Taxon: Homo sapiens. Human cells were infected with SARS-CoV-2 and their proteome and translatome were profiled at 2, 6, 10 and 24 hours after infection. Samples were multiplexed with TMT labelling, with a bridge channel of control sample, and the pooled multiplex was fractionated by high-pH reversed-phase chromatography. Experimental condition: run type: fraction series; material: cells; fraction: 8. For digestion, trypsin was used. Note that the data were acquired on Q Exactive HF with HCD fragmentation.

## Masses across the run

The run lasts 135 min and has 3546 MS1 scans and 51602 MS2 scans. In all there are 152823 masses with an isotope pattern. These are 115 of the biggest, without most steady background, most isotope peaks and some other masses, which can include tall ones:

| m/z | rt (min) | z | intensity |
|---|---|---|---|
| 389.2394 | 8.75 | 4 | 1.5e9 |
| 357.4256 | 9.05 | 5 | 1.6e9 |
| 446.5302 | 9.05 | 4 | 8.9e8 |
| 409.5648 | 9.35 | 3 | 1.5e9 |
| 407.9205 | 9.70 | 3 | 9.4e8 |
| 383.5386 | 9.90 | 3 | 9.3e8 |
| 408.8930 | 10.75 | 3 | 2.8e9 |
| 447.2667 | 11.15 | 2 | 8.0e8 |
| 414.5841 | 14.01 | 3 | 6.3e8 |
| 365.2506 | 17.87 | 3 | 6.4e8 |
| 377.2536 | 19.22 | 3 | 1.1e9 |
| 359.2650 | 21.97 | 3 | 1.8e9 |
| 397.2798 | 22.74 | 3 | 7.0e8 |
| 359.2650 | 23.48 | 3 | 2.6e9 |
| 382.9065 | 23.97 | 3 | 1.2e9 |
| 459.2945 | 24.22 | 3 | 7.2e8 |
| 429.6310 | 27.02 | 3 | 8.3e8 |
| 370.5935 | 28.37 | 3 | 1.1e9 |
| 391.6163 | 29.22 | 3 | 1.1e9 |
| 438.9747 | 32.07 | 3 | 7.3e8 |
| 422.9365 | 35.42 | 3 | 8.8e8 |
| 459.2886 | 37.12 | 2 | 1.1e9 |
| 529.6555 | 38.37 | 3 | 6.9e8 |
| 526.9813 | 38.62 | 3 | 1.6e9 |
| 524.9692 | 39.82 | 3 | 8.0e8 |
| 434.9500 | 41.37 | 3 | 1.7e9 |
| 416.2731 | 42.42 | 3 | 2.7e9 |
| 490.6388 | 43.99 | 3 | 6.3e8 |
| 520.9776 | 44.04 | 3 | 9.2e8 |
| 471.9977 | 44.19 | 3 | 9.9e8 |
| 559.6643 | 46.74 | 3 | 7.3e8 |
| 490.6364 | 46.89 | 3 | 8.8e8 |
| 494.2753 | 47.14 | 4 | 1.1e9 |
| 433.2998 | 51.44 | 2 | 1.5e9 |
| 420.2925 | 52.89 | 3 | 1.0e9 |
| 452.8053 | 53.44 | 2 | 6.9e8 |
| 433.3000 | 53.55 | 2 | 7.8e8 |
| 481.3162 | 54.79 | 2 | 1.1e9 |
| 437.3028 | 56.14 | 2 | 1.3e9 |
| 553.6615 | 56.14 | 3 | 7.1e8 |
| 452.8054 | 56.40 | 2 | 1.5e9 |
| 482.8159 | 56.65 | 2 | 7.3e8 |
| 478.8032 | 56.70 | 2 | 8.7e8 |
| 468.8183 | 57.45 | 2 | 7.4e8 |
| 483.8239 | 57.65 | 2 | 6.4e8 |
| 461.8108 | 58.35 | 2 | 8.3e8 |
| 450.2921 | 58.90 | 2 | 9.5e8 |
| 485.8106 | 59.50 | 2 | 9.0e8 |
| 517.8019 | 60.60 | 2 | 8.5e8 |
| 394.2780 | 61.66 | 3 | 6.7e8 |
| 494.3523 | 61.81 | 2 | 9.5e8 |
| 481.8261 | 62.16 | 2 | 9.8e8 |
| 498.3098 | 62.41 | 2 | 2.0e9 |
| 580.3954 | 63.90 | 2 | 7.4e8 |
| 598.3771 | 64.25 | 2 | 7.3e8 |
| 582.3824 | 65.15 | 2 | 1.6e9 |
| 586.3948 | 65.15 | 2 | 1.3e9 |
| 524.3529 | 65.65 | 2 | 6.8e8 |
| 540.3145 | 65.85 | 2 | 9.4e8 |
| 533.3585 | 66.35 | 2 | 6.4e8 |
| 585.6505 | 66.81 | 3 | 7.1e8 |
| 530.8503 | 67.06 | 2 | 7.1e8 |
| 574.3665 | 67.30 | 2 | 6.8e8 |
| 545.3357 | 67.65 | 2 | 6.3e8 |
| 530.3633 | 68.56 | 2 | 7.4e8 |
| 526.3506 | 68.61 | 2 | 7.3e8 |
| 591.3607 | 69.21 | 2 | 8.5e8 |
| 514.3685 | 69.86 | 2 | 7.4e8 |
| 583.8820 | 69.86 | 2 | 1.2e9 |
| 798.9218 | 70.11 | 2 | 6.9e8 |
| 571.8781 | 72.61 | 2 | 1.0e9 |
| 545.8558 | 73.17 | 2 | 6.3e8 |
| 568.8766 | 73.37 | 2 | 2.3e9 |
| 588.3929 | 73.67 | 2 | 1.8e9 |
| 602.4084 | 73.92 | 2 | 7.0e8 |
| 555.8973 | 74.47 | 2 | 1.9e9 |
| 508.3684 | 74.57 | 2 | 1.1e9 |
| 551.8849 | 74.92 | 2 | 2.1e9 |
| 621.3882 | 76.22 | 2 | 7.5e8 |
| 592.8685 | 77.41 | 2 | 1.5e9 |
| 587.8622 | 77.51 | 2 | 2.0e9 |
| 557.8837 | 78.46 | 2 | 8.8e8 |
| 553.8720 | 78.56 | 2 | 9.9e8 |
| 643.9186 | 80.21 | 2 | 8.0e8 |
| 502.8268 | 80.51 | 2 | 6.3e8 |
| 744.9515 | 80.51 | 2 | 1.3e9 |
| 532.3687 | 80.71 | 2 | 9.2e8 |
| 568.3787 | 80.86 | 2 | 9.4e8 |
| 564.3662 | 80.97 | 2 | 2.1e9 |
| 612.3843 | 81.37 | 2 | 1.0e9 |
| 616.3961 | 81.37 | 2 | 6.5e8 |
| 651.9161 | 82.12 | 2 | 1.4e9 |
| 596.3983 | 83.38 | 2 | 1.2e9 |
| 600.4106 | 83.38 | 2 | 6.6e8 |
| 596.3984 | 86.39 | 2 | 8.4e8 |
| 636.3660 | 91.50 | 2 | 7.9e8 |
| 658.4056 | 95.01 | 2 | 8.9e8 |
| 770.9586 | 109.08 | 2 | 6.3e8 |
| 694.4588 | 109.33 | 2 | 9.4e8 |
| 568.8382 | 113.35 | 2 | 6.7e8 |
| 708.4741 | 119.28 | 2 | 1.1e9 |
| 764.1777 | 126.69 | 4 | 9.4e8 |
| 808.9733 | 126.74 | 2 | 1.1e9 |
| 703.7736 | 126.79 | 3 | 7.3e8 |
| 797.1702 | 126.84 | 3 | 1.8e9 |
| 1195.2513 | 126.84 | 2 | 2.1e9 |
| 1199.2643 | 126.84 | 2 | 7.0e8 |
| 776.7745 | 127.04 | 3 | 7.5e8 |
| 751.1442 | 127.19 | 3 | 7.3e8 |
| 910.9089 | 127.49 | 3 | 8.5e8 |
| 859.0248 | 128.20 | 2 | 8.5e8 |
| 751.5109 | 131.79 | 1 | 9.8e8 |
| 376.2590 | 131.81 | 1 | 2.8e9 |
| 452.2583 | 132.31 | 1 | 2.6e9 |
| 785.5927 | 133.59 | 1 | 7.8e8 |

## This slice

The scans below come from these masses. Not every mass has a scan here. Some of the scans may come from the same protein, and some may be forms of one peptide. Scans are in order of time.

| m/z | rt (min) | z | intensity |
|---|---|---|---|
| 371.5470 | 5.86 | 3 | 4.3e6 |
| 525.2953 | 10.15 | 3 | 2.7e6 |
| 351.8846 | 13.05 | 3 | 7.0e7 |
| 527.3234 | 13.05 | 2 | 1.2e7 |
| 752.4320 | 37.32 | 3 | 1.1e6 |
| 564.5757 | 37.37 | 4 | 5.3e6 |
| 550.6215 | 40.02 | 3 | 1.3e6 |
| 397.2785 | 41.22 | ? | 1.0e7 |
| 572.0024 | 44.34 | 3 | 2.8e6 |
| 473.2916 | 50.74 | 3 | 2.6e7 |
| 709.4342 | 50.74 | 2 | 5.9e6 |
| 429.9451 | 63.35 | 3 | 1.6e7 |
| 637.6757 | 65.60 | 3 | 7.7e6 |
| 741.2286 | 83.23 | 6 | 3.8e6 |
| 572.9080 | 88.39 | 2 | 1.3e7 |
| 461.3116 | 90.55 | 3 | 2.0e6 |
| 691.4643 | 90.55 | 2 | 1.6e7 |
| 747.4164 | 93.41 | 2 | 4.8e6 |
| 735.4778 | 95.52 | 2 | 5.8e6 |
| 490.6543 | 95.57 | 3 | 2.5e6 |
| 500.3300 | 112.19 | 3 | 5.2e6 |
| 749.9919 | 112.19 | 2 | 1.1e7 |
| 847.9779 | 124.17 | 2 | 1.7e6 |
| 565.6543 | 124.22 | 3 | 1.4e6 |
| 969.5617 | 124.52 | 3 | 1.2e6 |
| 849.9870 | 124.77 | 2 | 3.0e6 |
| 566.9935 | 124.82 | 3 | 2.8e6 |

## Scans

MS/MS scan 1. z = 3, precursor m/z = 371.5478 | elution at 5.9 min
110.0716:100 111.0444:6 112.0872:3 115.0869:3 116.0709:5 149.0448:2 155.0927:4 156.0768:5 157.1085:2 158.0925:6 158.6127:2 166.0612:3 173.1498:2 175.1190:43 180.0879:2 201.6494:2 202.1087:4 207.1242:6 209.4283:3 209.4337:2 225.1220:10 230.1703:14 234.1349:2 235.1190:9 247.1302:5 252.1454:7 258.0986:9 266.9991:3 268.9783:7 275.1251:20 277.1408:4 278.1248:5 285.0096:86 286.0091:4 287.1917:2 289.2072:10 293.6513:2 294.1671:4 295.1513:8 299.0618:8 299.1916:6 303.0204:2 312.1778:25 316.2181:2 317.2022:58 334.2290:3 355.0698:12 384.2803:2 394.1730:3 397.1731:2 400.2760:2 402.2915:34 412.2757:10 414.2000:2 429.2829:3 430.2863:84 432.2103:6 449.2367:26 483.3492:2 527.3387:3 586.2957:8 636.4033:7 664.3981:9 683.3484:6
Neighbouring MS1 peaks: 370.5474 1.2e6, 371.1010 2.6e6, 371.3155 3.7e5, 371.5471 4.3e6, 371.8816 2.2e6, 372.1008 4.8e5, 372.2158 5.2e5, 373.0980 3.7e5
Interpreted peaks: 110.0716 = immonium H | 112.0872 = immonium R-NH3 | 157.1085 = y1-H2O | 158.0925 = y1-NH3 | 175.1190 = y1 | 207.1242 = int(PH-CO) | 225.1220 = y3++ | 230.1703 = whole tag | 235.1190 = int(PH) | 247.1302 = int(HH-CO) | 275.1251 = int(HH) | 289.2072 = a1 | 293.6513 = y4++ | 294.1671 = y2-H2O | 295.1513 = y2-NH3 | 312.1778 = y2 | 317.2022 = b1 | 402.2915 = a2 | 412.2757 = b2-H2O | 430.2863 = b2 | 432.2103 = y3-NH3 | 449.2367 = y3 | 527.3387 = b3 | 586.2957 = y4 | 636.4033 = a4 | 664.3981 = b4 | 683.3484 = y5
Call: (tmt)-SIPHHHR, probability 99%
From: Beta-1,4-galactosyltransferase 5 (B4GALT5, O43286) (or a close relative)

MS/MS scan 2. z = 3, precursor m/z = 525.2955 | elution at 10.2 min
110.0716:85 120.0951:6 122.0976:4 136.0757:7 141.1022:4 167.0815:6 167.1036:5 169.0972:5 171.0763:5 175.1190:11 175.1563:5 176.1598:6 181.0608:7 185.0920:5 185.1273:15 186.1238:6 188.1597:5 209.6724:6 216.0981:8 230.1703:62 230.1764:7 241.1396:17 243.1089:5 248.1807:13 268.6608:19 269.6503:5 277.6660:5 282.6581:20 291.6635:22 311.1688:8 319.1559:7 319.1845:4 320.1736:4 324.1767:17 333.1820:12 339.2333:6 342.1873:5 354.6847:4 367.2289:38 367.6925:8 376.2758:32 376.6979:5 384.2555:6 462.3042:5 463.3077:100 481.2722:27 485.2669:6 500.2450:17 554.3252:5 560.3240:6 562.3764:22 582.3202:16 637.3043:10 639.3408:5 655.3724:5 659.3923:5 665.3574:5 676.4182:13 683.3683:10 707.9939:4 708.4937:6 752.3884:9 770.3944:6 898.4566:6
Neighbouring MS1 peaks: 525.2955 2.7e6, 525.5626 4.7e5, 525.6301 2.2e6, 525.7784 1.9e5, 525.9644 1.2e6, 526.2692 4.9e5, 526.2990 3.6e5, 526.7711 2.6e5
Interpreted peaks: 110.0716 = immonium H | 216.0981 = int(NT) | 230.1703 = whole tag | 241.1396 = b2++ | 243.1089 = int(QN) | 282.6581 = b3-H2O++ | 291.6635 = b3++ | 333.1820 = b4-H2O++ | 339.2333 = a1 | 342.1873 = b4++ | 367.2289 = b1 | 376.2758 = y1 | 376.6979 = b5-H2O++ | 463.3077 = y2 | 481.2722 = b2 | 554.3252 = a3 | 562.3764 = y3 | 582.3202 = b3 | 655.3724 = a4 | 659.3923 = y4-NH3 | 665.3574 = b4-H2O | 676.4182 = y4 | 683.3683 = b4 | 752.3884 = b5-H2O | 770.3944 = b5 | 898.4566 = b6
Call: (tmt)-HNTTSQNVSK(tmt), probability 99%
From: RNA-binding protein 33 (RBM33, Q96EV2)

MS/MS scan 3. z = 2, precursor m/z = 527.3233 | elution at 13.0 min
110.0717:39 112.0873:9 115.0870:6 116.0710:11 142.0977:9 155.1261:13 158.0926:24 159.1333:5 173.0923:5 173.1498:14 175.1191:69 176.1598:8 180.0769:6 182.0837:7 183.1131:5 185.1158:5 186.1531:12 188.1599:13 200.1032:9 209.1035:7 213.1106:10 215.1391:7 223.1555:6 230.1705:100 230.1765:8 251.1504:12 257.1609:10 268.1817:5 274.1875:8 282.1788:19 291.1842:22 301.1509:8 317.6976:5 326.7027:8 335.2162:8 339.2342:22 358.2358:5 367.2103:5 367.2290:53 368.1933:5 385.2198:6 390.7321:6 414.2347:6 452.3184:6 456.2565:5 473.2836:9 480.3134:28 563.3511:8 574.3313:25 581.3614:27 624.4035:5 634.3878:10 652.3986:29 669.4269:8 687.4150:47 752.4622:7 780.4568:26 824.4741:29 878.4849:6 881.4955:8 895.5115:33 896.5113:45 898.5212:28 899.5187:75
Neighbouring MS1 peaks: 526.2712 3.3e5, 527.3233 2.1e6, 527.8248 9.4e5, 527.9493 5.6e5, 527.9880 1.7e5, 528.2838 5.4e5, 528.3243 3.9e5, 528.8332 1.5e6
Interpreted peaks: 110.0717 = immonium H | 112.0873 = immonium R-NH3 | 158.0926 = y1-NH3 | 173.0923 = int(TA) | 175.1191 = y1 | 200.1032 = int(AQ) | 215.1391 = int(LT) | 230.1705 = whole tag | 257.1609 = y2-NH3 | 274.1875 = y2 | 301.1509 = int(TAQ) | 317.6976 = b4-H2O++ | 326.7027 = b4++ | 339.2342 = a1 | 367.2290 = b1 | 385.2198 = y3-NH3 | 390.7321 = b5++ | 414.2347 = int(LTAQ) | 452.3184 = a2 | 456.2565 = y4-NH3 | 473.2836 = y4 | 480.3134 = b2 | 563.3511 = b3-H2O | 574.3313 = y5 | 581.3614 = b3 | 624.4035 = a4 | 634.3878 = b4-H2O | 652.3986 = b4 | 687.4150 = y6 | 752.4622 = a5 | 780.4568 = b5
Call: (tmt)-HLTAQVR, probability 99%
From: Nuclear mitotic apparatus protein 1 (NUMA1, Q14980)

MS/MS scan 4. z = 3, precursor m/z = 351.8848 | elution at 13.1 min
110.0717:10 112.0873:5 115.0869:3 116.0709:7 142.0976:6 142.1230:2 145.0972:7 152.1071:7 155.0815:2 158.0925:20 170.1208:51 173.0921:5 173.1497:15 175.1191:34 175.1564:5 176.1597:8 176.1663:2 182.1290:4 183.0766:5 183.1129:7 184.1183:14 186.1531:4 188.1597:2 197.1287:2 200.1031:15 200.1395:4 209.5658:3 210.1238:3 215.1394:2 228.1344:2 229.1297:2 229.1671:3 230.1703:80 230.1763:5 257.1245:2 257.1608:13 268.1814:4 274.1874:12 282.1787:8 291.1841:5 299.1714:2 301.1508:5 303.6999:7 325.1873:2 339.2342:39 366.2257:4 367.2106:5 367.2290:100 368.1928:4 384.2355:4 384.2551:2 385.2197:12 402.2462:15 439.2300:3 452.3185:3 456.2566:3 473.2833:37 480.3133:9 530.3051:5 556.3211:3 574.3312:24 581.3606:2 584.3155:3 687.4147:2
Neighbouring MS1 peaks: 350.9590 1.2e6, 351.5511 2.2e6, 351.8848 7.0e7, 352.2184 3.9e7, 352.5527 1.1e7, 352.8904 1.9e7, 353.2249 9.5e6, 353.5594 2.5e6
Same neutral mass as scan 3, in a different charge state and at about the same time. Recurring here: that scan's b1, b2, b3, y1, y2, y4, y5 and y6.
Interpreted peaks: 110.0717 = immonium H | 112.0873 = immonium R-NH3 | 145.0972 = int(TA-CO) | 155.0815 = int(TA-H2O) | 158.0925 = y1-NH3 | 173.0921 = int(TA) | 175.1191 = y1 | 184.1183 = b1++ | 197.1287 = int(LT-H2O) | 200.1031 = int(AQ) | 200.1395 = int(QV-CO) | 215.1394 = int(LT) | 228.1344 = int(QV) | 230.1703 = whole tag | 257.1608 = y2-NH3 | 274.1874 = y2 | 282.1787 = b3-H2O++ | 291.1841 = b3++ | 299.1714 = int(AQV) | 301.1508 = int(TAQ) | 339.2342 = a1 | 367.2290 = b1 | 384.2355 = y3-H2O | 385.2197 = y3-NH3 | 402.2462 = y3 | 452.3185 = a2 | 456.2566 = y4-NH3 | 473.2833 = y4 | 480.3133 = b2 | 556.3211 = y5-H2O | 574.3312 = y5 | 581.3606 = b3 | 687.4147 = y6
Call: (tmt)-HLTAQVR, probability 99%
From: Nuclear mitotic apparatus protein 1 (NUMA1, Q14980)

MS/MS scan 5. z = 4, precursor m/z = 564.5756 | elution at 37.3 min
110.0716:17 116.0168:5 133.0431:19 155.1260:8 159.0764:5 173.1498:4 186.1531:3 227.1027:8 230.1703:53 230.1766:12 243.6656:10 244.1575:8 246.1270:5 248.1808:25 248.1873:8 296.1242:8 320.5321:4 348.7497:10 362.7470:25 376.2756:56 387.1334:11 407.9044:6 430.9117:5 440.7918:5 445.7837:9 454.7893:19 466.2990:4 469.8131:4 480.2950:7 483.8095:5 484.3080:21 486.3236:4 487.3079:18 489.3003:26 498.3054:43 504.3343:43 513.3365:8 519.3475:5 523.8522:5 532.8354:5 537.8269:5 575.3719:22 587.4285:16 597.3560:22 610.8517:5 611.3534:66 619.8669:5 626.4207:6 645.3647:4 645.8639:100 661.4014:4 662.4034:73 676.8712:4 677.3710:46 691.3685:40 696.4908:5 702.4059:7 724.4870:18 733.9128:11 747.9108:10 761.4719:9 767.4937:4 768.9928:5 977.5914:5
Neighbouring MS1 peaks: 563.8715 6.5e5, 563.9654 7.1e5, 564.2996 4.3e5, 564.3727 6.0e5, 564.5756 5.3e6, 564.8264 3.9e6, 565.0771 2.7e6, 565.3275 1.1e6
Interpreted peaks: 110.0716 = immonium H | 133.0431 = immonium C(cam) | 159.0764 = int(SA) | 227.1027 = int(PE) | 230.1703 = whole tag | 244.1575 = y2-NH3++ | 362.7470 = b2++ | 376.2756 = y1 | 387.1334 = int(PEC(cam)) | 407.9044 = b7+++ | 445.7837 = b4-H2O++ | 454.7893 = b4++ | 486.3236 = y2-H2O | 487.3079 = y2-NH3 | 489.3003 = b5-H2O++ | 498.3054 = b5++ | 504.3343 = y2 | 537.8269 = b6-H2O++ | 575.3719 = y3 | 587.4285 = b1 | 611.3534 = b7++ | 662.4034 = y4 | 691.3685 = b8++ | 696.4908 = a2 | 724.4870 = b2 | 747.9108 = b9++ | 761.4719 = y5 | 977.5914 = b5-H2O
Call: (tmt)-K(tmt)HPSSPEC(cam)LVSAQK(tmt), probability 99%
From: Nuclear mitotic apparatus protein 1 (NUMA1, Q14980)

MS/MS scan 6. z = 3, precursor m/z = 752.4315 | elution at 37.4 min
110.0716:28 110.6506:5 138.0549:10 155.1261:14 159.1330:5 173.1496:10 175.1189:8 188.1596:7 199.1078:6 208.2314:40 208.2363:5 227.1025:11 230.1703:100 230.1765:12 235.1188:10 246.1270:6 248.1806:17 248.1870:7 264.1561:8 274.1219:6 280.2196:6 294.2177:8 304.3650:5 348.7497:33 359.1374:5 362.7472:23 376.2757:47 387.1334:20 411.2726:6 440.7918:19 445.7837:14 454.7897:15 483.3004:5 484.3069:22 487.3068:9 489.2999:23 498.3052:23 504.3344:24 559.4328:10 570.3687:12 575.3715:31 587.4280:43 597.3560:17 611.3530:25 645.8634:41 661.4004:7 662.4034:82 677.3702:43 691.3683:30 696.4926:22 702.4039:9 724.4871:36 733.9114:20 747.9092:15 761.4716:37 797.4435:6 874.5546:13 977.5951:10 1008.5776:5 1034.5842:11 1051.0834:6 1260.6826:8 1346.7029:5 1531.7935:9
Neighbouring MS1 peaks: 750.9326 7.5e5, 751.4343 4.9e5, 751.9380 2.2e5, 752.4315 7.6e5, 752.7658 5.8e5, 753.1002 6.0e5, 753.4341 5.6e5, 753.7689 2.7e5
The same neutral mass as scan 5, at another charge and at about the same time. Shared peaks include that scan's b7++, b8++, b9++, y1, y2, y3, y4 and y5.
Interpreted peaks: 110.0716 = immonium H | 199.1078 = int(PE-CO) | 227.1025 = int(PE) | 230.1703 = whole tag | 235.1188 = int(HP) | 246.1270 = int(C(cam)L-CO) | 274.1219 = int(C(cam)L) | 294.2177 = b1++ | 362.7472 = b2++ | 376.2757 = y1 | 387.1334 = int(PEC(cam)) | 411.2726 = b3++ | 445.7837 = b4-H2O++ | 454.7897 = b4++ | 487.3068 = y2-NH3 | 489.2999 = b5-H2O++ | 498.3052 = b5++ | 504.3344 = y2 | 559.4328 = a1 | 575.3715 = y3 | 587.4280 = b1 | 611.3530 = b7++ | 662.4034 = y4 | 691.3683 = b8++ | 696.4926 = a2 | 724.4871 = b2 | 747.9092 = b9++ | 761.4716 = y5 | 797.4435 = b10++ | 874.5546 = y6 | 977.5951 = b5-H2O | 1034.5842 = y7 | 1260.6826 = y9 | 1531.7935 = y12
Call: (tmt)-K(tmt)HPSSPEC(cam)LVSAQK(tmt), probability 99%
From: Nuclear mitotic apparatus protein 1 (NUMA1, Q14980)

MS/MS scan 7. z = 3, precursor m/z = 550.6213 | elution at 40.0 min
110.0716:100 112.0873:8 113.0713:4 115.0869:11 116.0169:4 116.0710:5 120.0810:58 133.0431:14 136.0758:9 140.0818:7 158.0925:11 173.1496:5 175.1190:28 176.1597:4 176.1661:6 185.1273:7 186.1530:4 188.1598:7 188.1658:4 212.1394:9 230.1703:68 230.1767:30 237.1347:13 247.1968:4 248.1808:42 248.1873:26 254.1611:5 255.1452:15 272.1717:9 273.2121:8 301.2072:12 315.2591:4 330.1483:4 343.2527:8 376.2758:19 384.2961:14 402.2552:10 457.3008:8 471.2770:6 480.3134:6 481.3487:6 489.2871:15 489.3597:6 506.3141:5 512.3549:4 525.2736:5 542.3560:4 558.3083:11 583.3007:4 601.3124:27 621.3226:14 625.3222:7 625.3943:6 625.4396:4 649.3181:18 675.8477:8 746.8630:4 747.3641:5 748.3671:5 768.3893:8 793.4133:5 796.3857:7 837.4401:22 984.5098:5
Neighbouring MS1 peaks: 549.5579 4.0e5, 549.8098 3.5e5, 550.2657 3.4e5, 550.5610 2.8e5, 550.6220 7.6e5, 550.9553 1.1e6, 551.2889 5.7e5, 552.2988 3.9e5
Interpreted peaks: 112.0873 = immonium R-NH3 | 120.0810 = immonium F | 133.0431 = immonium C(cam) | 158.0925 = y1-NH3 | 175.1190 = y1 | 230.1703 = whole tag | 254.1611 = y2-H2O | 255.1452 = y2-NH3 | 272.1717 = y2 | 273.2121 = a1 | 301.2072 = b1 | 330.1483 = int(PMT) | 402.2552 = b2 | 471.2770 = b3-H2O | 489.2871 = b3 | 525.2736 = b7++ | 583.3007 = y5-H2O | 601.3124 = y5 | 621.3226 = a4 | 649.3181 = b4 | 768.3893 = a5 | 796.3857 = b5 | 837.4401 = y7-NH3 | 984.5098 = y8-NH3
Call: (tmt)-ATSC(cam)FPRPMTPR, probability 99%
From: Nuclear mitotic apparatus protein 1 (NUMA1, Q14980)

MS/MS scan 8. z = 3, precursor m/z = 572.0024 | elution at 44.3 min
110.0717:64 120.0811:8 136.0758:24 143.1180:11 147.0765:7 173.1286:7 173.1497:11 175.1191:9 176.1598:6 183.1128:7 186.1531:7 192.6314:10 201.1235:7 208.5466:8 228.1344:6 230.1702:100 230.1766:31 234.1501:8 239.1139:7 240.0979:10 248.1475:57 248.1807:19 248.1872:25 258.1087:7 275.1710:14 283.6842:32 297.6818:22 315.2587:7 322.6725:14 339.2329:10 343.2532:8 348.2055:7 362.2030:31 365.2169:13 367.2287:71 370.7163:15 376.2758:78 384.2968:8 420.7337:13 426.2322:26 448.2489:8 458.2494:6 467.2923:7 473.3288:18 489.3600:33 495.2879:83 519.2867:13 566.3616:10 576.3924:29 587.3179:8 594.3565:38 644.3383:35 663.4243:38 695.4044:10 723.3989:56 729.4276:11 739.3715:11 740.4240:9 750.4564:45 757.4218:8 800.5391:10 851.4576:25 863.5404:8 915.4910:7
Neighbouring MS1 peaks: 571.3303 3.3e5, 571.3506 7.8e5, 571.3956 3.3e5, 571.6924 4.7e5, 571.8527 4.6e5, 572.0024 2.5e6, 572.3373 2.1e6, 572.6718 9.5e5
Interpreted peaks: 110.0717 = immonium H | 173.1286 = int(LS-CO) | 183.1128 = int(LS-H2O) | 201.1235 = int(LS) | 228.1344 = int(QV) | 230.1702 = whole tag | 240.0979 = int(EQ-H2O) | 248.1475 = b2++ | 258.1087 = int(EQ) | 297.6818 = b3++ | 339.2329 = a1 | 362.2030 = b4++ | 367.2287 = b1 | 376.2758 = y1 | 426.2322 = b5++ | 467.2923 = a2 | 489.3600 = y2 | 495.2879 = b2 | 566.3616 = a3 | 576.3924 = y3 | 594.3565 = b3 | 663.4243 = y4 | 695.4044 = a4 | 723.3989 = b4 | 750.4564 = y5 | 851.4576 = b5 | 863.5404 = y6
Call: (tmt)-HQVEQLSSSLK(tmt), probability 99%
From: Nuclear mitotic apparatus protein 1 (NUMA1, Q14980)

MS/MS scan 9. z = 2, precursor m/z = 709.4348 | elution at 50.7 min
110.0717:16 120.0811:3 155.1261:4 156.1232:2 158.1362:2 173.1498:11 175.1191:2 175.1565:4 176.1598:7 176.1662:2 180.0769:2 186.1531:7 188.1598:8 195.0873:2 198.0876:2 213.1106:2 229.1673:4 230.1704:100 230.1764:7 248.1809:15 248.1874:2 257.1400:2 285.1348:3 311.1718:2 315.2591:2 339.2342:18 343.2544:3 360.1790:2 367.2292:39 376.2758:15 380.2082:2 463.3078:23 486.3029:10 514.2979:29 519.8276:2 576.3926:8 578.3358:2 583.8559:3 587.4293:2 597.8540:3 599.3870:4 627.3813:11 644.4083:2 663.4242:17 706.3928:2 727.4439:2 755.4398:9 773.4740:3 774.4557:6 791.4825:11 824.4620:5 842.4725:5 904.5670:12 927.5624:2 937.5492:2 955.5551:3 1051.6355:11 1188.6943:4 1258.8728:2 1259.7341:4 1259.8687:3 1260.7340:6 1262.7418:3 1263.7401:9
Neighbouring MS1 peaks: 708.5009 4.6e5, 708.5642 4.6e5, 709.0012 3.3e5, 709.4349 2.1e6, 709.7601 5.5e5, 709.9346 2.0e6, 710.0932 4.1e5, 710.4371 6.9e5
Interpreted peaks: 110.0717 = immonium H | 120.0811 = immonium F | 230.1704 = whole tag | 339.2342 = a1 | 367.2292 = b1 | 376.2758 = y1 | 463.3078 = y2 | 486.3029 = a2 | 514.2979 = b2 | 576.3926 = y3 | 599.3870 = a3 | 627.3813 = b3 | 663.4242 = y4 | 727.4439 = a4 | 755.4398 = b4 | 773.4740 = y5-H2O | 774.4557 = y5-NH3 | 791.4825 = y5 | 824.4620 = b5-H2O | 842.4725 = b5 | 904.5670 = y6 | 927.5624 = a6 | 937.5492 = b6-H2O | 955.5551 = b6 | 1051.6355 = y7
Call: (tmt)-HFIQSLSK(tmt), probability 99%
From: Superkiller complex protein 3 (SKIC3, Q6PGP7)

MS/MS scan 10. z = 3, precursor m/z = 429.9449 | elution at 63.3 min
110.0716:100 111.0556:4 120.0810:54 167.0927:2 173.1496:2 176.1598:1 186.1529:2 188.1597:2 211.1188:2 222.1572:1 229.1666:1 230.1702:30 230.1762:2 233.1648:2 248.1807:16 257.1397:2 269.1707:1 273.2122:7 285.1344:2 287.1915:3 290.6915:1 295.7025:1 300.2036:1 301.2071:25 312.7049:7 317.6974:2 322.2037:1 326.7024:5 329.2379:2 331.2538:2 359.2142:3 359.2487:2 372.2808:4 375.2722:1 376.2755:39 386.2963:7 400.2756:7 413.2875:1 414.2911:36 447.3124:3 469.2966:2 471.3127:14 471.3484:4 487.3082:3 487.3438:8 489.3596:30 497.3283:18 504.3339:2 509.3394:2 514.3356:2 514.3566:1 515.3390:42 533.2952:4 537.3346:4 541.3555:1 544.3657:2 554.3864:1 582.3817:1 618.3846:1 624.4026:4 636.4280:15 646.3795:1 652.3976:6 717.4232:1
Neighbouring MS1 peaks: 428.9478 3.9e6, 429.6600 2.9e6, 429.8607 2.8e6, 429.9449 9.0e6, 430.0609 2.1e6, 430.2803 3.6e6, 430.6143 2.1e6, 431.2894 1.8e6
Interpreted peaks: 110.0716 = immonium H | 120.0810 = immonium F | 230.1702 = whole tag | 257.1397 = int(HF-CO) | 273.2122 = a1 | 285.1344 = int(HF) | 301.2071 = b1 | 317.6974 = b4-H2O++ | 326.7024 = b4++ | 359.2487 = y1-NH3 | 376.2755 = y1 | 386.2963 = a2 | 414.2911 = b2 | 471.3484 = y2-H2O | 487.3438 = a3 | 489.3596 = y2 | 497.3283 = b3-H2O | 515.3390 = b3 | 624.4026 = a4 | 636.4280 = y3 | 652.3976 = b4
Call: (tmt)-ALTHFLK(tmt), probability 99%
From: Superkiller complex protein 3 (SKIC3, Q6PGP7)

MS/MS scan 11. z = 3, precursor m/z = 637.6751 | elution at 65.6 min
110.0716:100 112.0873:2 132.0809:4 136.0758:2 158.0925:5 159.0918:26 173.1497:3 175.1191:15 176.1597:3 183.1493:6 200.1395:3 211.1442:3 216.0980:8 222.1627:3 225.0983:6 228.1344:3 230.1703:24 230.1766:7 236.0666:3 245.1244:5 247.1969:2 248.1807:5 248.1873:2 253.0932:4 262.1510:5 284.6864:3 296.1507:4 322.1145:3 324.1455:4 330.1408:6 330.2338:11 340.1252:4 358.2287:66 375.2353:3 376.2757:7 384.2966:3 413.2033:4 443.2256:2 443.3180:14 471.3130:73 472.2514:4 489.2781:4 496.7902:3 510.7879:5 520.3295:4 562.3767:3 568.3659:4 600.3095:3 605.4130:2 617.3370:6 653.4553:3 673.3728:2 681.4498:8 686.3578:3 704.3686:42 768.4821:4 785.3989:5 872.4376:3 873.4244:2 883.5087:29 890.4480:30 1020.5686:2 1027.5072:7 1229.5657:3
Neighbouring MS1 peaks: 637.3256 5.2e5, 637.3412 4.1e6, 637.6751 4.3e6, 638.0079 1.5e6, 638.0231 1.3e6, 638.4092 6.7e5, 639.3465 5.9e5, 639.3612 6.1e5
Interpreted peaks: 110.0716 = immonium H | 112.0873 = immonium R-NH3 | 158.0925 = y1-NH3 | 159.0918 = immonium W | 175.1191 = y1 | 183.1493 = int(IP-CO) | 200.1395 = int(NL-CO) | 211.1442 = int(IP) | 216.0980 = int(SQ) | 225.0983 = int(DH-CO) | 228.1344 = int(NL) | 230.1703 = whole tag | 245.1244 = y2-NH3 | 253.0932 = int(DH) | 262.1510 = y2 | 296.1507 = int(HW-CO) | 322.1145 = int(SDH-H2O) | 324.1455 = int(HW) | 330.1408 = int(SQN) | 330.2338 = a1 | 340.1252 = int(SDH) | 358.2287 = b1 | 375.2353 = y3 | 413.2033 = int(PISD) | 443.2256 = int(SQNL) | 443.3180 = a2 | 471.3130 = b2 | 472.2514 = y4-NH3 | 489.2781 = y4 | 510.7879 = b7++ | 568.3659 = b3 | 600.3095 = y5-NH3 | 617.3370 = y5 | 653.4553 = a4 | 681.4498 = b4 | 686.3578 = y6-H2O | 704.3686 = y6 | 768.4821 = b5 | 872.4376 = y7-H2O | 873.4244 = y7-NH3 | 883.5087 = b6 | 890.4480 = y7 | 1020.5686 = b7 | 1027.5072 = y8 | 1229.5657 = y10
Call: (tmt)-QIPISDHWSQNLSR at M+1, probability 99%
From: Dual specificity protein phosphatase 9 (DUSP9, Q99956)

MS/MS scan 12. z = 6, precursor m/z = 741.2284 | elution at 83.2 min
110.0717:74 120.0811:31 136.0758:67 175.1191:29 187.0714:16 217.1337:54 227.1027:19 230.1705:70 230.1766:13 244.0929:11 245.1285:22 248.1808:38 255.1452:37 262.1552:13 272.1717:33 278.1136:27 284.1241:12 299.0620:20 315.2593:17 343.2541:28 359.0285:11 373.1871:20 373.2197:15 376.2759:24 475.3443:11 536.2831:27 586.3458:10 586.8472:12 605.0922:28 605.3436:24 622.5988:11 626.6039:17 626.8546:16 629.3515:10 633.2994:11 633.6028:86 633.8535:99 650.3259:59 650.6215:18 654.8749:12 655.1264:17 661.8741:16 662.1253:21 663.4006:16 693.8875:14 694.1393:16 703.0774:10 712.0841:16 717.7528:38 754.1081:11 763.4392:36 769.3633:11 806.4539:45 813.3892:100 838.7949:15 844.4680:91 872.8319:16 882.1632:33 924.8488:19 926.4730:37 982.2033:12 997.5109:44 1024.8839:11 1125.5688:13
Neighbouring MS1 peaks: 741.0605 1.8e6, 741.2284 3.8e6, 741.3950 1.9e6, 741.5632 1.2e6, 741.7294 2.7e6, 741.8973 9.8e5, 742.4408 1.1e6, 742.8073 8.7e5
Interpreted peaks: 110.0717 = immonium H | 120.0811 = immonium F | 136.0758 = immonium Y | 175.1191 = y1 | 187.0714 = int(GE) | 217.1337 = int(PF-CO) | 227.1027 = int(EP) | 230.1705 = whole tag | 244.0929 = int(EN) | 245.1285 = int(PF) | 255.1452 = y2-NH3 | 272.1717 = y2 | 278.1136 = int(YN) | 284.1241 = int(GEP) | 315.2593 = a1 | 343.2541 = b1 | 373.1871 = int(PFQ) | 373.2197 = y3 | 536.2831 = y4 | 633.2994 = y5-NH3 | 650.3259 = y5 | 663.4006 = b8++ | 717.7528 = b15+++ | 763.4392 = b16+++ | 806.4539 = b17+++ | 813.3892 = y6 | 844.4680 = b18+++ | 882.1632 = b19+++ | 924.8488 = b20+++ | 926.4730 = y7 | 997.5109 = y8 | 1024.8839 = b24+++ | 1125.5688 = y9
Call: (tmt)-IHSLSSNK(tmt)PQRPVFTHENIQGGGEPFQALYNYTPR at M+1, probability 98%
From: Sorbin and SH3 domain-containing protein 2 (SORBS2, O94875)

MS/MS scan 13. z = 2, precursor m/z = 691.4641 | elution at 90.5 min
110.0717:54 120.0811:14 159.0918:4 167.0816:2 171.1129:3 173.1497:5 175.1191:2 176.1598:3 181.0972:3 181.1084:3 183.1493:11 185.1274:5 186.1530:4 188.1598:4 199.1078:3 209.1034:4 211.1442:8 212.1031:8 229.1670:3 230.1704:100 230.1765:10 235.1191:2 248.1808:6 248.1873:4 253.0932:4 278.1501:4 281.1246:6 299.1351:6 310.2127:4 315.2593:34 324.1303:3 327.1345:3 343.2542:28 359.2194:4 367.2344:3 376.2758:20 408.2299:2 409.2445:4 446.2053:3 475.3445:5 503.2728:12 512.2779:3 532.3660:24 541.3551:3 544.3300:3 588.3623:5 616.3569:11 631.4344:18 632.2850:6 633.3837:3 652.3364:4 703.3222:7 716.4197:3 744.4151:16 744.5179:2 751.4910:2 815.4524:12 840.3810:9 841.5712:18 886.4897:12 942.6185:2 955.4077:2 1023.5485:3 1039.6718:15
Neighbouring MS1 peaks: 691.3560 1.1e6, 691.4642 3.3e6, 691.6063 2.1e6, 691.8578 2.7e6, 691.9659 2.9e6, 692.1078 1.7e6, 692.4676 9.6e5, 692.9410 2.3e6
Interpreted peaks: 230.1704 = whole tag | 310.2127 = int(PIV) | 315.2593 = a1 | 343.2542 = b1 | 367.2344 = int(PIVG) | 376.2758 = y1 | 409.2445 = int(PTPI) | 475.3445 = y2 | 532.3660 = y3 | 541.3551 = b3 | 631.4344 = y4 | 744.5179 = y5 | 751.4910 = b5 | 841.5712 = y6 | 942.6185 = y7 | 1039.6718 = y8
Call: (tmt)-IPTPIVGVK(tmt), probability 99%
From: Poly(A) polymerase alpha (PAPOLA, P51003)

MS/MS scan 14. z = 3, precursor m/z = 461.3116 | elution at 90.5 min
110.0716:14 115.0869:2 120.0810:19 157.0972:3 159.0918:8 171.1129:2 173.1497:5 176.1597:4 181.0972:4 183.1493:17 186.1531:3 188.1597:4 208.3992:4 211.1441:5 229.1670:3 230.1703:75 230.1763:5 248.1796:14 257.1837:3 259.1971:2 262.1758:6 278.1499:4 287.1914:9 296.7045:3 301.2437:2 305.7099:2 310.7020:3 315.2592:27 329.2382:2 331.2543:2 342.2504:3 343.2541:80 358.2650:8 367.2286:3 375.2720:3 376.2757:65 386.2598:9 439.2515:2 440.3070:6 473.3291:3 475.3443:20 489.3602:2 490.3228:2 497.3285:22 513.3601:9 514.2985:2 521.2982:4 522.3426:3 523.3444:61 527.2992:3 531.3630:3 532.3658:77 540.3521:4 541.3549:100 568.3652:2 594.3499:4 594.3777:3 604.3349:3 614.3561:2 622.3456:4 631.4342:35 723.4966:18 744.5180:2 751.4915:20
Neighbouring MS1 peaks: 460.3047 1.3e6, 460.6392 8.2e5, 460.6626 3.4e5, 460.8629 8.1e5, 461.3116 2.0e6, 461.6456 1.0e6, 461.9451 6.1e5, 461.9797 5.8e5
Same neutral mass as scan 13, in a different charge state and at about the same time. Shared peaks include that scan's b1, b3, b5, y1, y2, y3, y4 and y5.
Interpreted peaks: 157.0972 = int(VG) | 183.1493 = int(PI-CO) | 211.1441 = int(PI) | 230.1703 = whole tag | 315.2592 = a1 | 343.2541 = b1 | 358.2650 = y1-H2O | 376.2757 = y1 | 440.3070 = b2 | 475.3443 = y2 | 513.3601 = a3 | 523.3444 = b3-H2O | 532.3658 = y3 | 541.3549 = b3 | 631.4342 = y4 | 723.4966 = a5 | 744.5180 = y5 | 751.4915 = b5
Call: (tmt)-IPTPIVGVK(tmt), probability 99%
From: Poly(A) polymerase alpha (PAPOLA, P51003)

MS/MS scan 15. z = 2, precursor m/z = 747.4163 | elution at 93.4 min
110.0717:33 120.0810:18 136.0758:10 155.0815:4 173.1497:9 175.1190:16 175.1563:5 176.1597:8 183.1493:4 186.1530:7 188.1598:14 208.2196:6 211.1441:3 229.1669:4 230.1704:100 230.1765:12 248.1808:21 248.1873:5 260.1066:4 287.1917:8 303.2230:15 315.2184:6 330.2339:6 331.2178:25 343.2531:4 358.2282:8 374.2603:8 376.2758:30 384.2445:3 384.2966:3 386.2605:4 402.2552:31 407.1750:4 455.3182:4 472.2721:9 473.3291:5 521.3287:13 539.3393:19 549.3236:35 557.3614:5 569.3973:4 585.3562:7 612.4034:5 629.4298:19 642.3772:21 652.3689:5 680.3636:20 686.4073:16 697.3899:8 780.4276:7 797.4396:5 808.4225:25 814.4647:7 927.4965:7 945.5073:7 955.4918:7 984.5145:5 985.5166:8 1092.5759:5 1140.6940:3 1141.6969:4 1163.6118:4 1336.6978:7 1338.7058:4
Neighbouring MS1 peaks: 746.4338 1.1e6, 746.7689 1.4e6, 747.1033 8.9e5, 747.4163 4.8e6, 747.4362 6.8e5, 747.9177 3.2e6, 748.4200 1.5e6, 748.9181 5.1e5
Interpreted peaks: 120.0810 = immonium F | 136.0758 = immonium Y | 230.1704 = whole tag | 260.1066 = int(MQ) | 303.2230 = a1 | 331.2178 = b1 | 374.2603 = a2 | 376.2758 = y1 | 384.2445 = b2-H2O | 402.2552 = b2 | 407.1750 = int(FMQ) | 521.3287 = a3 | 539.3393 = y2 | 549.3236 = b3 | 652.3689 = a4 | 680.3636 = b4 | 686.4073 = y3 | 780.4276 = a5 | 797.4396 = y4-NH3 | 808.4225 = b5 | 814.4647 = y4 | 927.4965 = a6 | 945.5073 = y5 | 955.4918 = b6 | 1092.5759 = y6 | 1163.6118 = y7
Call: (tmt)-TAFMQFYK(tmt), probability 99%
From: Endothelin receptor type B (EDNRB, P24530)

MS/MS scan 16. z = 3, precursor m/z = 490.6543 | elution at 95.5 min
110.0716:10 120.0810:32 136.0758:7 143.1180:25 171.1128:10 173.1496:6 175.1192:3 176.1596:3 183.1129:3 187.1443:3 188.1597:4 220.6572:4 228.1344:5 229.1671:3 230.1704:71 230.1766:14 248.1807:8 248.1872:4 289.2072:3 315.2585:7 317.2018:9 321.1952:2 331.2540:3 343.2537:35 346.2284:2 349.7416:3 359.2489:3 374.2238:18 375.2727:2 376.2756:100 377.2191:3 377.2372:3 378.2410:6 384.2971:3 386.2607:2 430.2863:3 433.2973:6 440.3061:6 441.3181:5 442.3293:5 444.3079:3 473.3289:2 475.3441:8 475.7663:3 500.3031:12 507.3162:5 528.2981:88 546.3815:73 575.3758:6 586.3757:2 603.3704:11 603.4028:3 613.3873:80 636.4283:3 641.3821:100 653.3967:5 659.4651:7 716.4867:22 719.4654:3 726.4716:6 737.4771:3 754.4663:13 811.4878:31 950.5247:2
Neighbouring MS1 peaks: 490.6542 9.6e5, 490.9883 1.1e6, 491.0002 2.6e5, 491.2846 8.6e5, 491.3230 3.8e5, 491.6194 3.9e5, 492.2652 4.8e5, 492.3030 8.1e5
Interpreted peaks: 143.1180 = int(GL-CO) | 171.1128 = int(GL) | 228.1344 = int(GLG) | 230.1704 = whole tag | 289.2072 = a1 | 317.2018 = b1 | 346.2284 = a2 | 359.2489 = y1-NH3 | 374.2238 = b2 | 376.2756 = y1 | 500.3031 = a4 | 528.2981 = b4 | 546.3815 = y3 | 613.3873 = a5 | 641.3821 = b5 | 659.4651 = y4 | 716.4867 = y5 | 726.4716 = a6 | 754.4663 = b6 | 811.4878 = b7
Call: (tmt)-SGPGLIGLGIK(tmt), probability 99%
From: Superkiller complex protein 3 (SKIC3, Q6PGP7)

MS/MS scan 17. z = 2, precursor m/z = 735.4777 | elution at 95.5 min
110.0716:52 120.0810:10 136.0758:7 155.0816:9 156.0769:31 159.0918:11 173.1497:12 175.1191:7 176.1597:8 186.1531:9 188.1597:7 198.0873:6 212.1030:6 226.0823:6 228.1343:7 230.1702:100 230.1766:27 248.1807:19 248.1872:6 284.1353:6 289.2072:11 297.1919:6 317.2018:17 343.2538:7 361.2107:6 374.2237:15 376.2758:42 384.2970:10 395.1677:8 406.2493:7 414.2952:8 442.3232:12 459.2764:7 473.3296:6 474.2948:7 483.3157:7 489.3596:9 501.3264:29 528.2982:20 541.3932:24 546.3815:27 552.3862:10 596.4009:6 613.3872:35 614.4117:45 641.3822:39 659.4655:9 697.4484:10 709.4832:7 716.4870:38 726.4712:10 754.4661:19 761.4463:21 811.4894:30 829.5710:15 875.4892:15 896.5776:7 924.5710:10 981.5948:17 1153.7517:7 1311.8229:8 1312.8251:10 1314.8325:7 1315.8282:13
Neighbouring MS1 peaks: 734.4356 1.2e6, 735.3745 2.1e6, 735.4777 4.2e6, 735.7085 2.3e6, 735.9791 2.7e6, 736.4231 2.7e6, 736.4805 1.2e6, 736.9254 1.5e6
Same neutral mass as scan 16, in a different charge state and at about the same time. The peaks in common include scan 16's b4, b5, b6, b7, y1, y3, y4 and y5.
Interpreted peaks: 212.1030 = int(GPG) | 228.1343 = int(GLG) | 230.1702 = whole tag | 289.2072 = a1 | 317.2018 = b1 | 374.2237 = b2 | 376.2758 = y1 | 489.3596 = y2 | 528.2982 = b4 | 546.3815 = y3 | 613.3872 = a5 | 641.3822 = b5 | 659.4655 = y4 | 716.4870 = y5 | 726.4712 = parent-H2O++ | 754.4661 = b6 | 811.4894 = b7 | 829.5710 = y6 | 896.5776 = a8 | 924.5710 = b8 | 981.5948 = b9 | 1153.7517 = y10
Call: (tmt)-SGPGLIGLGIK(tmt), probability 99%
From: Superkiller complex protein 3 (SKIC3, Q6PGP7)

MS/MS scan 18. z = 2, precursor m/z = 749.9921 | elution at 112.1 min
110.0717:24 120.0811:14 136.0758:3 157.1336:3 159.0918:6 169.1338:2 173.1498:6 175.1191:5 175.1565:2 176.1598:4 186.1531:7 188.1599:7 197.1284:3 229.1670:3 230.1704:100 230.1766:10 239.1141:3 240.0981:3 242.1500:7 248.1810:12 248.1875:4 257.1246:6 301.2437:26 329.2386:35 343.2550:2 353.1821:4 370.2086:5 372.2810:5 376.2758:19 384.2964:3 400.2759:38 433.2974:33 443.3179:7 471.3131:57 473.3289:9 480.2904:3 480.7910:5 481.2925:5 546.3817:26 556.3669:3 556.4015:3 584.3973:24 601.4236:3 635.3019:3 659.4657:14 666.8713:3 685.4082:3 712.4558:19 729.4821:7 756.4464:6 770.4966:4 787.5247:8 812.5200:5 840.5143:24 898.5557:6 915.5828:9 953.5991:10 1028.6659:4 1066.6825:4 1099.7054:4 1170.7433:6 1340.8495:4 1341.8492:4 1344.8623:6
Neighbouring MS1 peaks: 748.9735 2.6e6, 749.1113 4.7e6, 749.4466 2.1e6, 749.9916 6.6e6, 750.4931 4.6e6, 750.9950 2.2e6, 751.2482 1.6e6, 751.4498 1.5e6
Interpreted peaks: 230.1704 = whole tag | 242.1500 = int(IQ) | 257.1246 = int(QQ) | 301.2437 = a1 | 329.2386 = b1 | 370.2086 = int(IQQ) | 372.2810 = a2 | 376.2758 = y1 | 400.2759 = b2 | 433.2974 = y2 | 443.3179 = a3 | 471.3131 = b3 | 546.3817 = y3 | 556.4015 = a4 | 584.3973 = b4 | 659.4657 = y4 | 712.4558 = b5 | 770.4966 = y5-NH3 | 787.5247 = y5 | 812.5200 = a6 | 840.5143 = b6 | 898.5557 = y6-NH3 | 915.5828 = y6 | 953.5991 = b7 | 1028.6659 = y7 | 1066.6825 = b8 | 1099.7054 = y8 | 1170.7433 = y9
Call: (tmt)-VAAIQQILGK(tmt), probability 99%
From: Superkiller complex protein 3 (SKIC3, Q6PGP7)

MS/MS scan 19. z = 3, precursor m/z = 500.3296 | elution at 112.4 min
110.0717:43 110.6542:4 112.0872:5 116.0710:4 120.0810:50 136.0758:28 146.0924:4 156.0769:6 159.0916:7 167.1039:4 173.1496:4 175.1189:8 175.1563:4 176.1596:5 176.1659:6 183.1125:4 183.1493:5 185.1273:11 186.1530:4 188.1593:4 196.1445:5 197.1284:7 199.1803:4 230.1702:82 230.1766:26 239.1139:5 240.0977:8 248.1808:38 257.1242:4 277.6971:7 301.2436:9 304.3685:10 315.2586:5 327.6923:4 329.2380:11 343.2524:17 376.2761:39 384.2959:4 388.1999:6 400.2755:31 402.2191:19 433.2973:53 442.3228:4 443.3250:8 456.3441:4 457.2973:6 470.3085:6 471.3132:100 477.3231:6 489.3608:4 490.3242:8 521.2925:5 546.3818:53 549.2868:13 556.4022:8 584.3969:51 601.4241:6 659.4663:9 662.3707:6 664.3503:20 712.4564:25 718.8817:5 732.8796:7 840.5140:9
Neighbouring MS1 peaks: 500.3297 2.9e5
Same neutral mass as scan 18, at another charge and at about the same time. Shared peaks include that scan's b3, b4, b5, b6, y1, y2, y3 and y4.
Interpreted peaks: 185.1273 = int(AI) | 230.1702 = whole tag | 257.1242 = int(QQ) | 301.2436 = a1 | 329.2380 = b1 | 376.2761 = y1 | 400.2755 = b2 | 433.2973 = y2 | 471.3132 = b3 | 546.3818 = y3 | 556.4022 = a4 | 584.3969 = b4 | 659.4663 = y4 | 712.4564 = b5 | 840.5140 = b6
Call: (tmt)-VAAIQQILGK(tmt), probability 99%
From: Superkiller complex protein 3 (SKIC3, Q6PGP7)

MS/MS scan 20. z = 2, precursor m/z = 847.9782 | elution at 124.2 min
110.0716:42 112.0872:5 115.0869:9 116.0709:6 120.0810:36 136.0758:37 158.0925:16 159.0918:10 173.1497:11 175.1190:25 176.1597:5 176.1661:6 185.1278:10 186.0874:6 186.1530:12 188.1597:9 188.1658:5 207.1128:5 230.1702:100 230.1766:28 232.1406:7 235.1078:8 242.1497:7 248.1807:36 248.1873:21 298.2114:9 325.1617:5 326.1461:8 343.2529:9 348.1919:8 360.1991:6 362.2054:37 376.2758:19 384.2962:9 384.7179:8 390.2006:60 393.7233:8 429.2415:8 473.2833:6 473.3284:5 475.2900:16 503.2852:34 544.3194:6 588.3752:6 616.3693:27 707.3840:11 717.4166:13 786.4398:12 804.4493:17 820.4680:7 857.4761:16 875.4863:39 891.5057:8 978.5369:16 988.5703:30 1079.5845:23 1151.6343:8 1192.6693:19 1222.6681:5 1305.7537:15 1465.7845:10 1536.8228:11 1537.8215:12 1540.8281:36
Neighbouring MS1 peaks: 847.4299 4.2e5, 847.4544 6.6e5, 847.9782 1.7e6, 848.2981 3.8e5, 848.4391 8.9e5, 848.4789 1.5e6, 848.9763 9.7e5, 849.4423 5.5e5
Interpreted peaks: 112.0872 = immonium R-NH3 | 136.0758 = immonium Y | 158.0925 = y1-NH3 | 175.1190 = y1 | 185.1278 = int(AI) | 186.0874 = int(QG) | 207.1128 = int(YA-CO) | 230.1702 = whole tag | 232.1406 = y2 | 235.1078 = int(YA) | 242.1497 = int(LQ) | 348.1919 = int(AIY) | 360.1991 = y3 | 362.2054 = a1 | 390.2006 = b1 | 473.2833 = y4 | 475.2900 = a2 | 503.2852 = b2 | 544.3194 = y5 | 588.3752 = a3 | 616.3693 = b3 | 707.3840 = y6 | 717.4166 = b4 | 786.4398 = b5-H2O | 804.4493 = b5 | 820.4680 = y7 | 857.4761 = b6-H2O | 875.4863 = b6 | 891.5057 = y8 | 978.5369 = y9 | 988.5703 = b7 | 1079.5845 = y10 | 1151.6343 = b8 | 1192.6693 = y11 | 1222.6681 = b9 | 1305.7537 = y12
Call: (tmt)-C(cam)LLTSAIYALQGR, probability 99%
From: Superkiller complex protein 3 (SKIC3, Q6PGP7)

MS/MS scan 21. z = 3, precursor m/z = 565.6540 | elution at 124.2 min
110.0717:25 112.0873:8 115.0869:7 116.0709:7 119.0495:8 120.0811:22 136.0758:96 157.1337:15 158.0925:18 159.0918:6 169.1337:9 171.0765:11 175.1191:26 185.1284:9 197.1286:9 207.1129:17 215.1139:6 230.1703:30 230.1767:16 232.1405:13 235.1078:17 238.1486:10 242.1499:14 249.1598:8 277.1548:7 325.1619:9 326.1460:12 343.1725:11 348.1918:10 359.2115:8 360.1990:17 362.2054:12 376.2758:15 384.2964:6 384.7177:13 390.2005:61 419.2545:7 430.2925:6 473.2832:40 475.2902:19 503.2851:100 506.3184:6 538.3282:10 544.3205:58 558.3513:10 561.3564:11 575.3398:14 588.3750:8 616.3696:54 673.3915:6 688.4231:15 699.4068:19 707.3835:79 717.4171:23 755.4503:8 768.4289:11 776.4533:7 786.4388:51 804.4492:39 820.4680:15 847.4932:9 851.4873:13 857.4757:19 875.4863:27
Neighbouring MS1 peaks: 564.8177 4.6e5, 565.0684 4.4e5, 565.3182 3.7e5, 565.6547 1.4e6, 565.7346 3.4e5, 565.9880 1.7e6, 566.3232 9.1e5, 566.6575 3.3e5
The same neutral mass as scan 20, in a different charge state and at about the same time. Recurring here: scan 20's b6, y1, y2, y3, y4, y5, y6 and y7.
Interpreted peaks: 112.0873 = immonium R-NH3 | 136.0758 = immonium Y | 157.1337 = int(AI-CO) | 158.0925 = y1-NH3 | 175.1191 = y1 | 185.1284 = int(AI) | 207.1129 = int(YA-CO) | 215.1139 = y2-NH3 | 230.1703 = whole tag | 232.1405 = y2 | 235.1078 = int(YA) | 242.1499 = int(LQ) | 249.1598 = int(IY-CO) | 277.1548 = int(IY) | 343.1725 = y3-NH3 | 348.1918 = int(AIY) | 360.1990 = y3 | 362.2054 = a1 | 390.2005 = b1 | 473.2832 = y4 | 475.2902 = a2 | 503.2851 = b2 | 544.3205 = y5 | 588.3750 = a3 | 616.3696 = b3 | 699.4068 = b4-H2O | 707.3835 = y6 | 717.4171 = b4 | 776.4533 = a5 | 786.4388 = b5-H2O | 804.4492 = b5 | 820.4680 = y7 | 847.4932 = a6 | 857.4757 = b6-H2O | 875.4863 = b6
Call: (tmt)-C(cam)LLTSAIYALQGR, probability 99%
From: Superkiller complex protein 3 (SKIC3, Q6PGP7)

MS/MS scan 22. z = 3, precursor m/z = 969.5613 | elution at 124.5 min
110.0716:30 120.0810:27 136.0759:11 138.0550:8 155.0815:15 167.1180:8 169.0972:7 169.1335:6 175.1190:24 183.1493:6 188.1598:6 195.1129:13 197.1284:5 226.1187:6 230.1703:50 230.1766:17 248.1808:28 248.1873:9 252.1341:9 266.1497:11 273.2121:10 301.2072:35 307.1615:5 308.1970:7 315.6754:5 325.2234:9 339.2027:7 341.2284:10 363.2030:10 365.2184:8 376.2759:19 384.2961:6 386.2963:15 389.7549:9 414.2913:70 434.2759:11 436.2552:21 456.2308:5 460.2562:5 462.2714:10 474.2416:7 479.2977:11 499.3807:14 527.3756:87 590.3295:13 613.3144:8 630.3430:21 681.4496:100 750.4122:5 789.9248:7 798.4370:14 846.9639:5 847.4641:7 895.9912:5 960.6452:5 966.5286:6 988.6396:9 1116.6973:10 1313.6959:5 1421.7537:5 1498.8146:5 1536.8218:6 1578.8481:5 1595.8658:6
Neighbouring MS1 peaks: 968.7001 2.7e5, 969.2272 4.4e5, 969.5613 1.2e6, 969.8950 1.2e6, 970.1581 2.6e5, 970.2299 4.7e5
Interpreted peaks: 136.0759 = immonium Y | 155.0815 = int(PG) | 167.1180 = int(PP-CO) | 169.0972 = int(PA) | 169.1335 = int(PV-CO) | 175.1190 = y1 | 195.1129 = int(PP) | 197.1284 = int(PV) | 226.1187 = int(QP) | 230.1703 = whole tag | 252.1341 = int(PGP) | 266.1497 = int(PPA) | 273.2121 = a1 | 301.2072 = b1 | 307.1615 = y6-NH3++ | 308.1970 = int(PPL) | 315.6754 = y6++ | 339.2027 = int(PLQ) | 363.2030 = int(PPPA) | 365.2184 = int(LPGP) | 386.2963 = a2 | 414.2913 = b2 | 436.2552 = int(PPLQ) | 460.2562 = int(PPPPA) | 462.2714 = int(PGPPL) | 499.3807 = a3 | 527.3756 = b3 | 590.3295 = int(PGPPLQ) | 613.3144 = y6-NH3 | 630.3430 = y6 | 681.4496 = b5 | 789.9248 = y15-NH3++ | 798.4370 = y15++ | 846.9639 = y16++ | 847.4641 = y16++ isotope | 960.6452 = a8 | 988.6396 = b8 | 1116.6973 = b9 | 1313.6959 = y12-NH3 | 1498.8146 = y14 | 1578.8481 = y15-NH3 | 1595.8658 = y15
Call: (tmt)-ALLPGPPLQPPPPAPVLLYDQGGGRR at M+1, probability 90%
From: Dual specificity protein phosphatase 9 (DUSP9, Q99956)

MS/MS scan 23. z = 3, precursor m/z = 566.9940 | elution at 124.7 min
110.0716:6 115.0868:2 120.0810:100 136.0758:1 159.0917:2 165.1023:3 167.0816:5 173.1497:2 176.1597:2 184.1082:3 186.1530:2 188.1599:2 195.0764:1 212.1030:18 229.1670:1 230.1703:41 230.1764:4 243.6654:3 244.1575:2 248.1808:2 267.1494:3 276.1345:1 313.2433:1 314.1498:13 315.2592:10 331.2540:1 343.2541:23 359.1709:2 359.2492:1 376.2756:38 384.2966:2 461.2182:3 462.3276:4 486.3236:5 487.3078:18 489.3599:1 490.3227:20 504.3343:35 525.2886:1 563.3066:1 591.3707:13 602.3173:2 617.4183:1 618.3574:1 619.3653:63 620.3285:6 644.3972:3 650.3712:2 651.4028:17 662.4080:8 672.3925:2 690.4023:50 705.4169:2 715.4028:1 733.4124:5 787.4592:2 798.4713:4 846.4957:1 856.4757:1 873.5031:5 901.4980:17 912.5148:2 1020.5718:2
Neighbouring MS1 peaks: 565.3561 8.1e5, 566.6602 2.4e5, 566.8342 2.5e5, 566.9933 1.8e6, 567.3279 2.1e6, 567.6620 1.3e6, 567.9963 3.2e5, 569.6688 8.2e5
Interpreted peaks: 120.0810 = immonium F | 184.1082 = int(PN-CO) | 212.1030 = int(PN) | 230.1703 = whole tag | 244.1575 = y2-NH3++ | 276.1345 = int(FQ) | 315.2592 = a1 | 343.2541 = b1 | 359.1709 = int(PNF) | 359.2492 = y1-NH3 | 376.2756 = y1 | 462.3276 = a2 | 486.3236 = y2-H2O | 487.3078 = y2-NH3 | 490.3227 = b2 | 504.3343 = y2 | 591.3707 = a3 | 619.3653 = b3 | 651.4028 = y3 | 662.4080 = a4 | 672.3925 = b4-H2O | 690.4023 = b4 | 787.4592 = b5 | 798.4713 = y4 | 873.5031 = a6 | 901.4980 = b6 | 912.5148 = y5
Call: (tmt)-LFEAPNFFQK(tmt), probability 99%
From: Poly(A) polymerase alpha (PAPOLA, P51003)

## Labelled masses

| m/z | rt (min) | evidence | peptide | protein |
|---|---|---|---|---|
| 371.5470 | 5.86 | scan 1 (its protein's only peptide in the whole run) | (tmt)-SIPHHHR | B4GALT5 (or a close relative) (rests on one peptide) |
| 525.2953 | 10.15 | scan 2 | (tmt)-HNTTSQNVSK(tmt) | RBM33 |
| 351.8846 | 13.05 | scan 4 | (tmt)-HLTAQVR | NUMA1 |
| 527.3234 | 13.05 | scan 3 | (tmt)-HLTAQVR | NUMA1 |
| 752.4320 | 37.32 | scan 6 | (tmt)-K(tmt)HPSSPEC(cam)LVSAQK(tmt) | NUMA1 |
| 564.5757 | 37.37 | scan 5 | (tmt)-K(tmt)HPSSPEC(cam)LVSAQK(tmt) | NUMA1 |
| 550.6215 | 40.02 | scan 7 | (tmt)-ATSC(cam)FPRPMTPR | NUMA1 |
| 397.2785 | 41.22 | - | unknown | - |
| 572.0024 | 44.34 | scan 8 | (tmt)-HQVEQLSSSLK(tmt) | NUMA1 |
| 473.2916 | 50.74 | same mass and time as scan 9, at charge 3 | (tmt)-HFIQSLSK(tmt) | SKIC3 |
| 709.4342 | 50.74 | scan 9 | (tmt)-HFIQSLSK(tmt) | SKIC3 |
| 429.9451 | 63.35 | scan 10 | (tmt)-ALTHFLK(tmt) | SKIC3 |
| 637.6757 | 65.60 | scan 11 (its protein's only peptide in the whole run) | (tmt)-QIPISDHWSQNLSR at M+1 | DUSP9 (rests on one peptide) |
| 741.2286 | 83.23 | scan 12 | (tmt)-IHSLSSNK(tmt)PQRPVFTHENIQGGGEPFQALYNYTPR at M+1 | SORBS2 |
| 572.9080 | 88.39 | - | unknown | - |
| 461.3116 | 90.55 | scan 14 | (tmt)-IPTPIVGVK(tmt) | PAPOLA |
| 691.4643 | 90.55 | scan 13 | (tmt)-IPTPIVGVK(tmt) | PAPOLA |
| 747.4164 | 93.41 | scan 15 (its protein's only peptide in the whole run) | (tmt)-TAFMQFYK(tmt) | EDNRB (rests on one peptide) |
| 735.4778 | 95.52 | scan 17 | (tmt)-SGPGLIGLGIK(tmt) | SKIC3 |
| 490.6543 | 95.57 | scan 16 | (tmt)-SGPGLIGLGIK(tmt) | SKIC3 |
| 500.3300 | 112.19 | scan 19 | (tmt)-VAAIQQILGK(tmt) | SKIC3 |
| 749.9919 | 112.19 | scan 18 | (tmt)-VAAIQQILGK(tmt) | SKIC3 |
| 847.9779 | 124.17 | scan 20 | (tmt)-C(cam)LLTSAIYALQGR | SKIC3 |
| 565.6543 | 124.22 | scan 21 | (tmt)-C(cam)LLTSAIYALQGR | SKIC3 |
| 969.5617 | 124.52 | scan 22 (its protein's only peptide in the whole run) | (tmt)-ALLPGPPLQPPPPAPVLLYDQGGGRR at M+1 | DUSP9 (rests on one peptide) |
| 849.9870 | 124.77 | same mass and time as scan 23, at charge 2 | (tmt)-LFEAPNFFQK(tmt) | PAPOLA |
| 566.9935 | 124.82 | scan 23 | (tmt)-LFEAPNFFQK(tmt) | PAPOLA |

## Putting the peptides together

- Scans 3, 4, 5, 6, 7 and 8: 4 peptides of Nuclear mitotic apparatus protein 1 (NUMA1, Q14980). These scans cover residues 73-86, 551-561, 1675-1681 and 2006-2017 of its 2115 residues.
- Scans 9, 10, 16, 17, 18, 19, 20 and 21: 5 peptides of Superkiller complex protein 3 (SKIC3, Q6PGP7). These scans cover residues 207-214, 271-281, 478-484, 638-647 and 1162-1174 of its 1564 residues.
- Scans 11 and 22: 2 peptides of Dual specificity protein phosphatase 9 (DUSP9, Q99956). These scans cover residues 63-88 and 254-267 of its 384 residues.
- Scans 13, 14 and 23: 2 peptides of Poly(A) polymerase alpha (PAPOLA, P51003). These scans cover residues 361-370 and 642-650 of its 745 residues.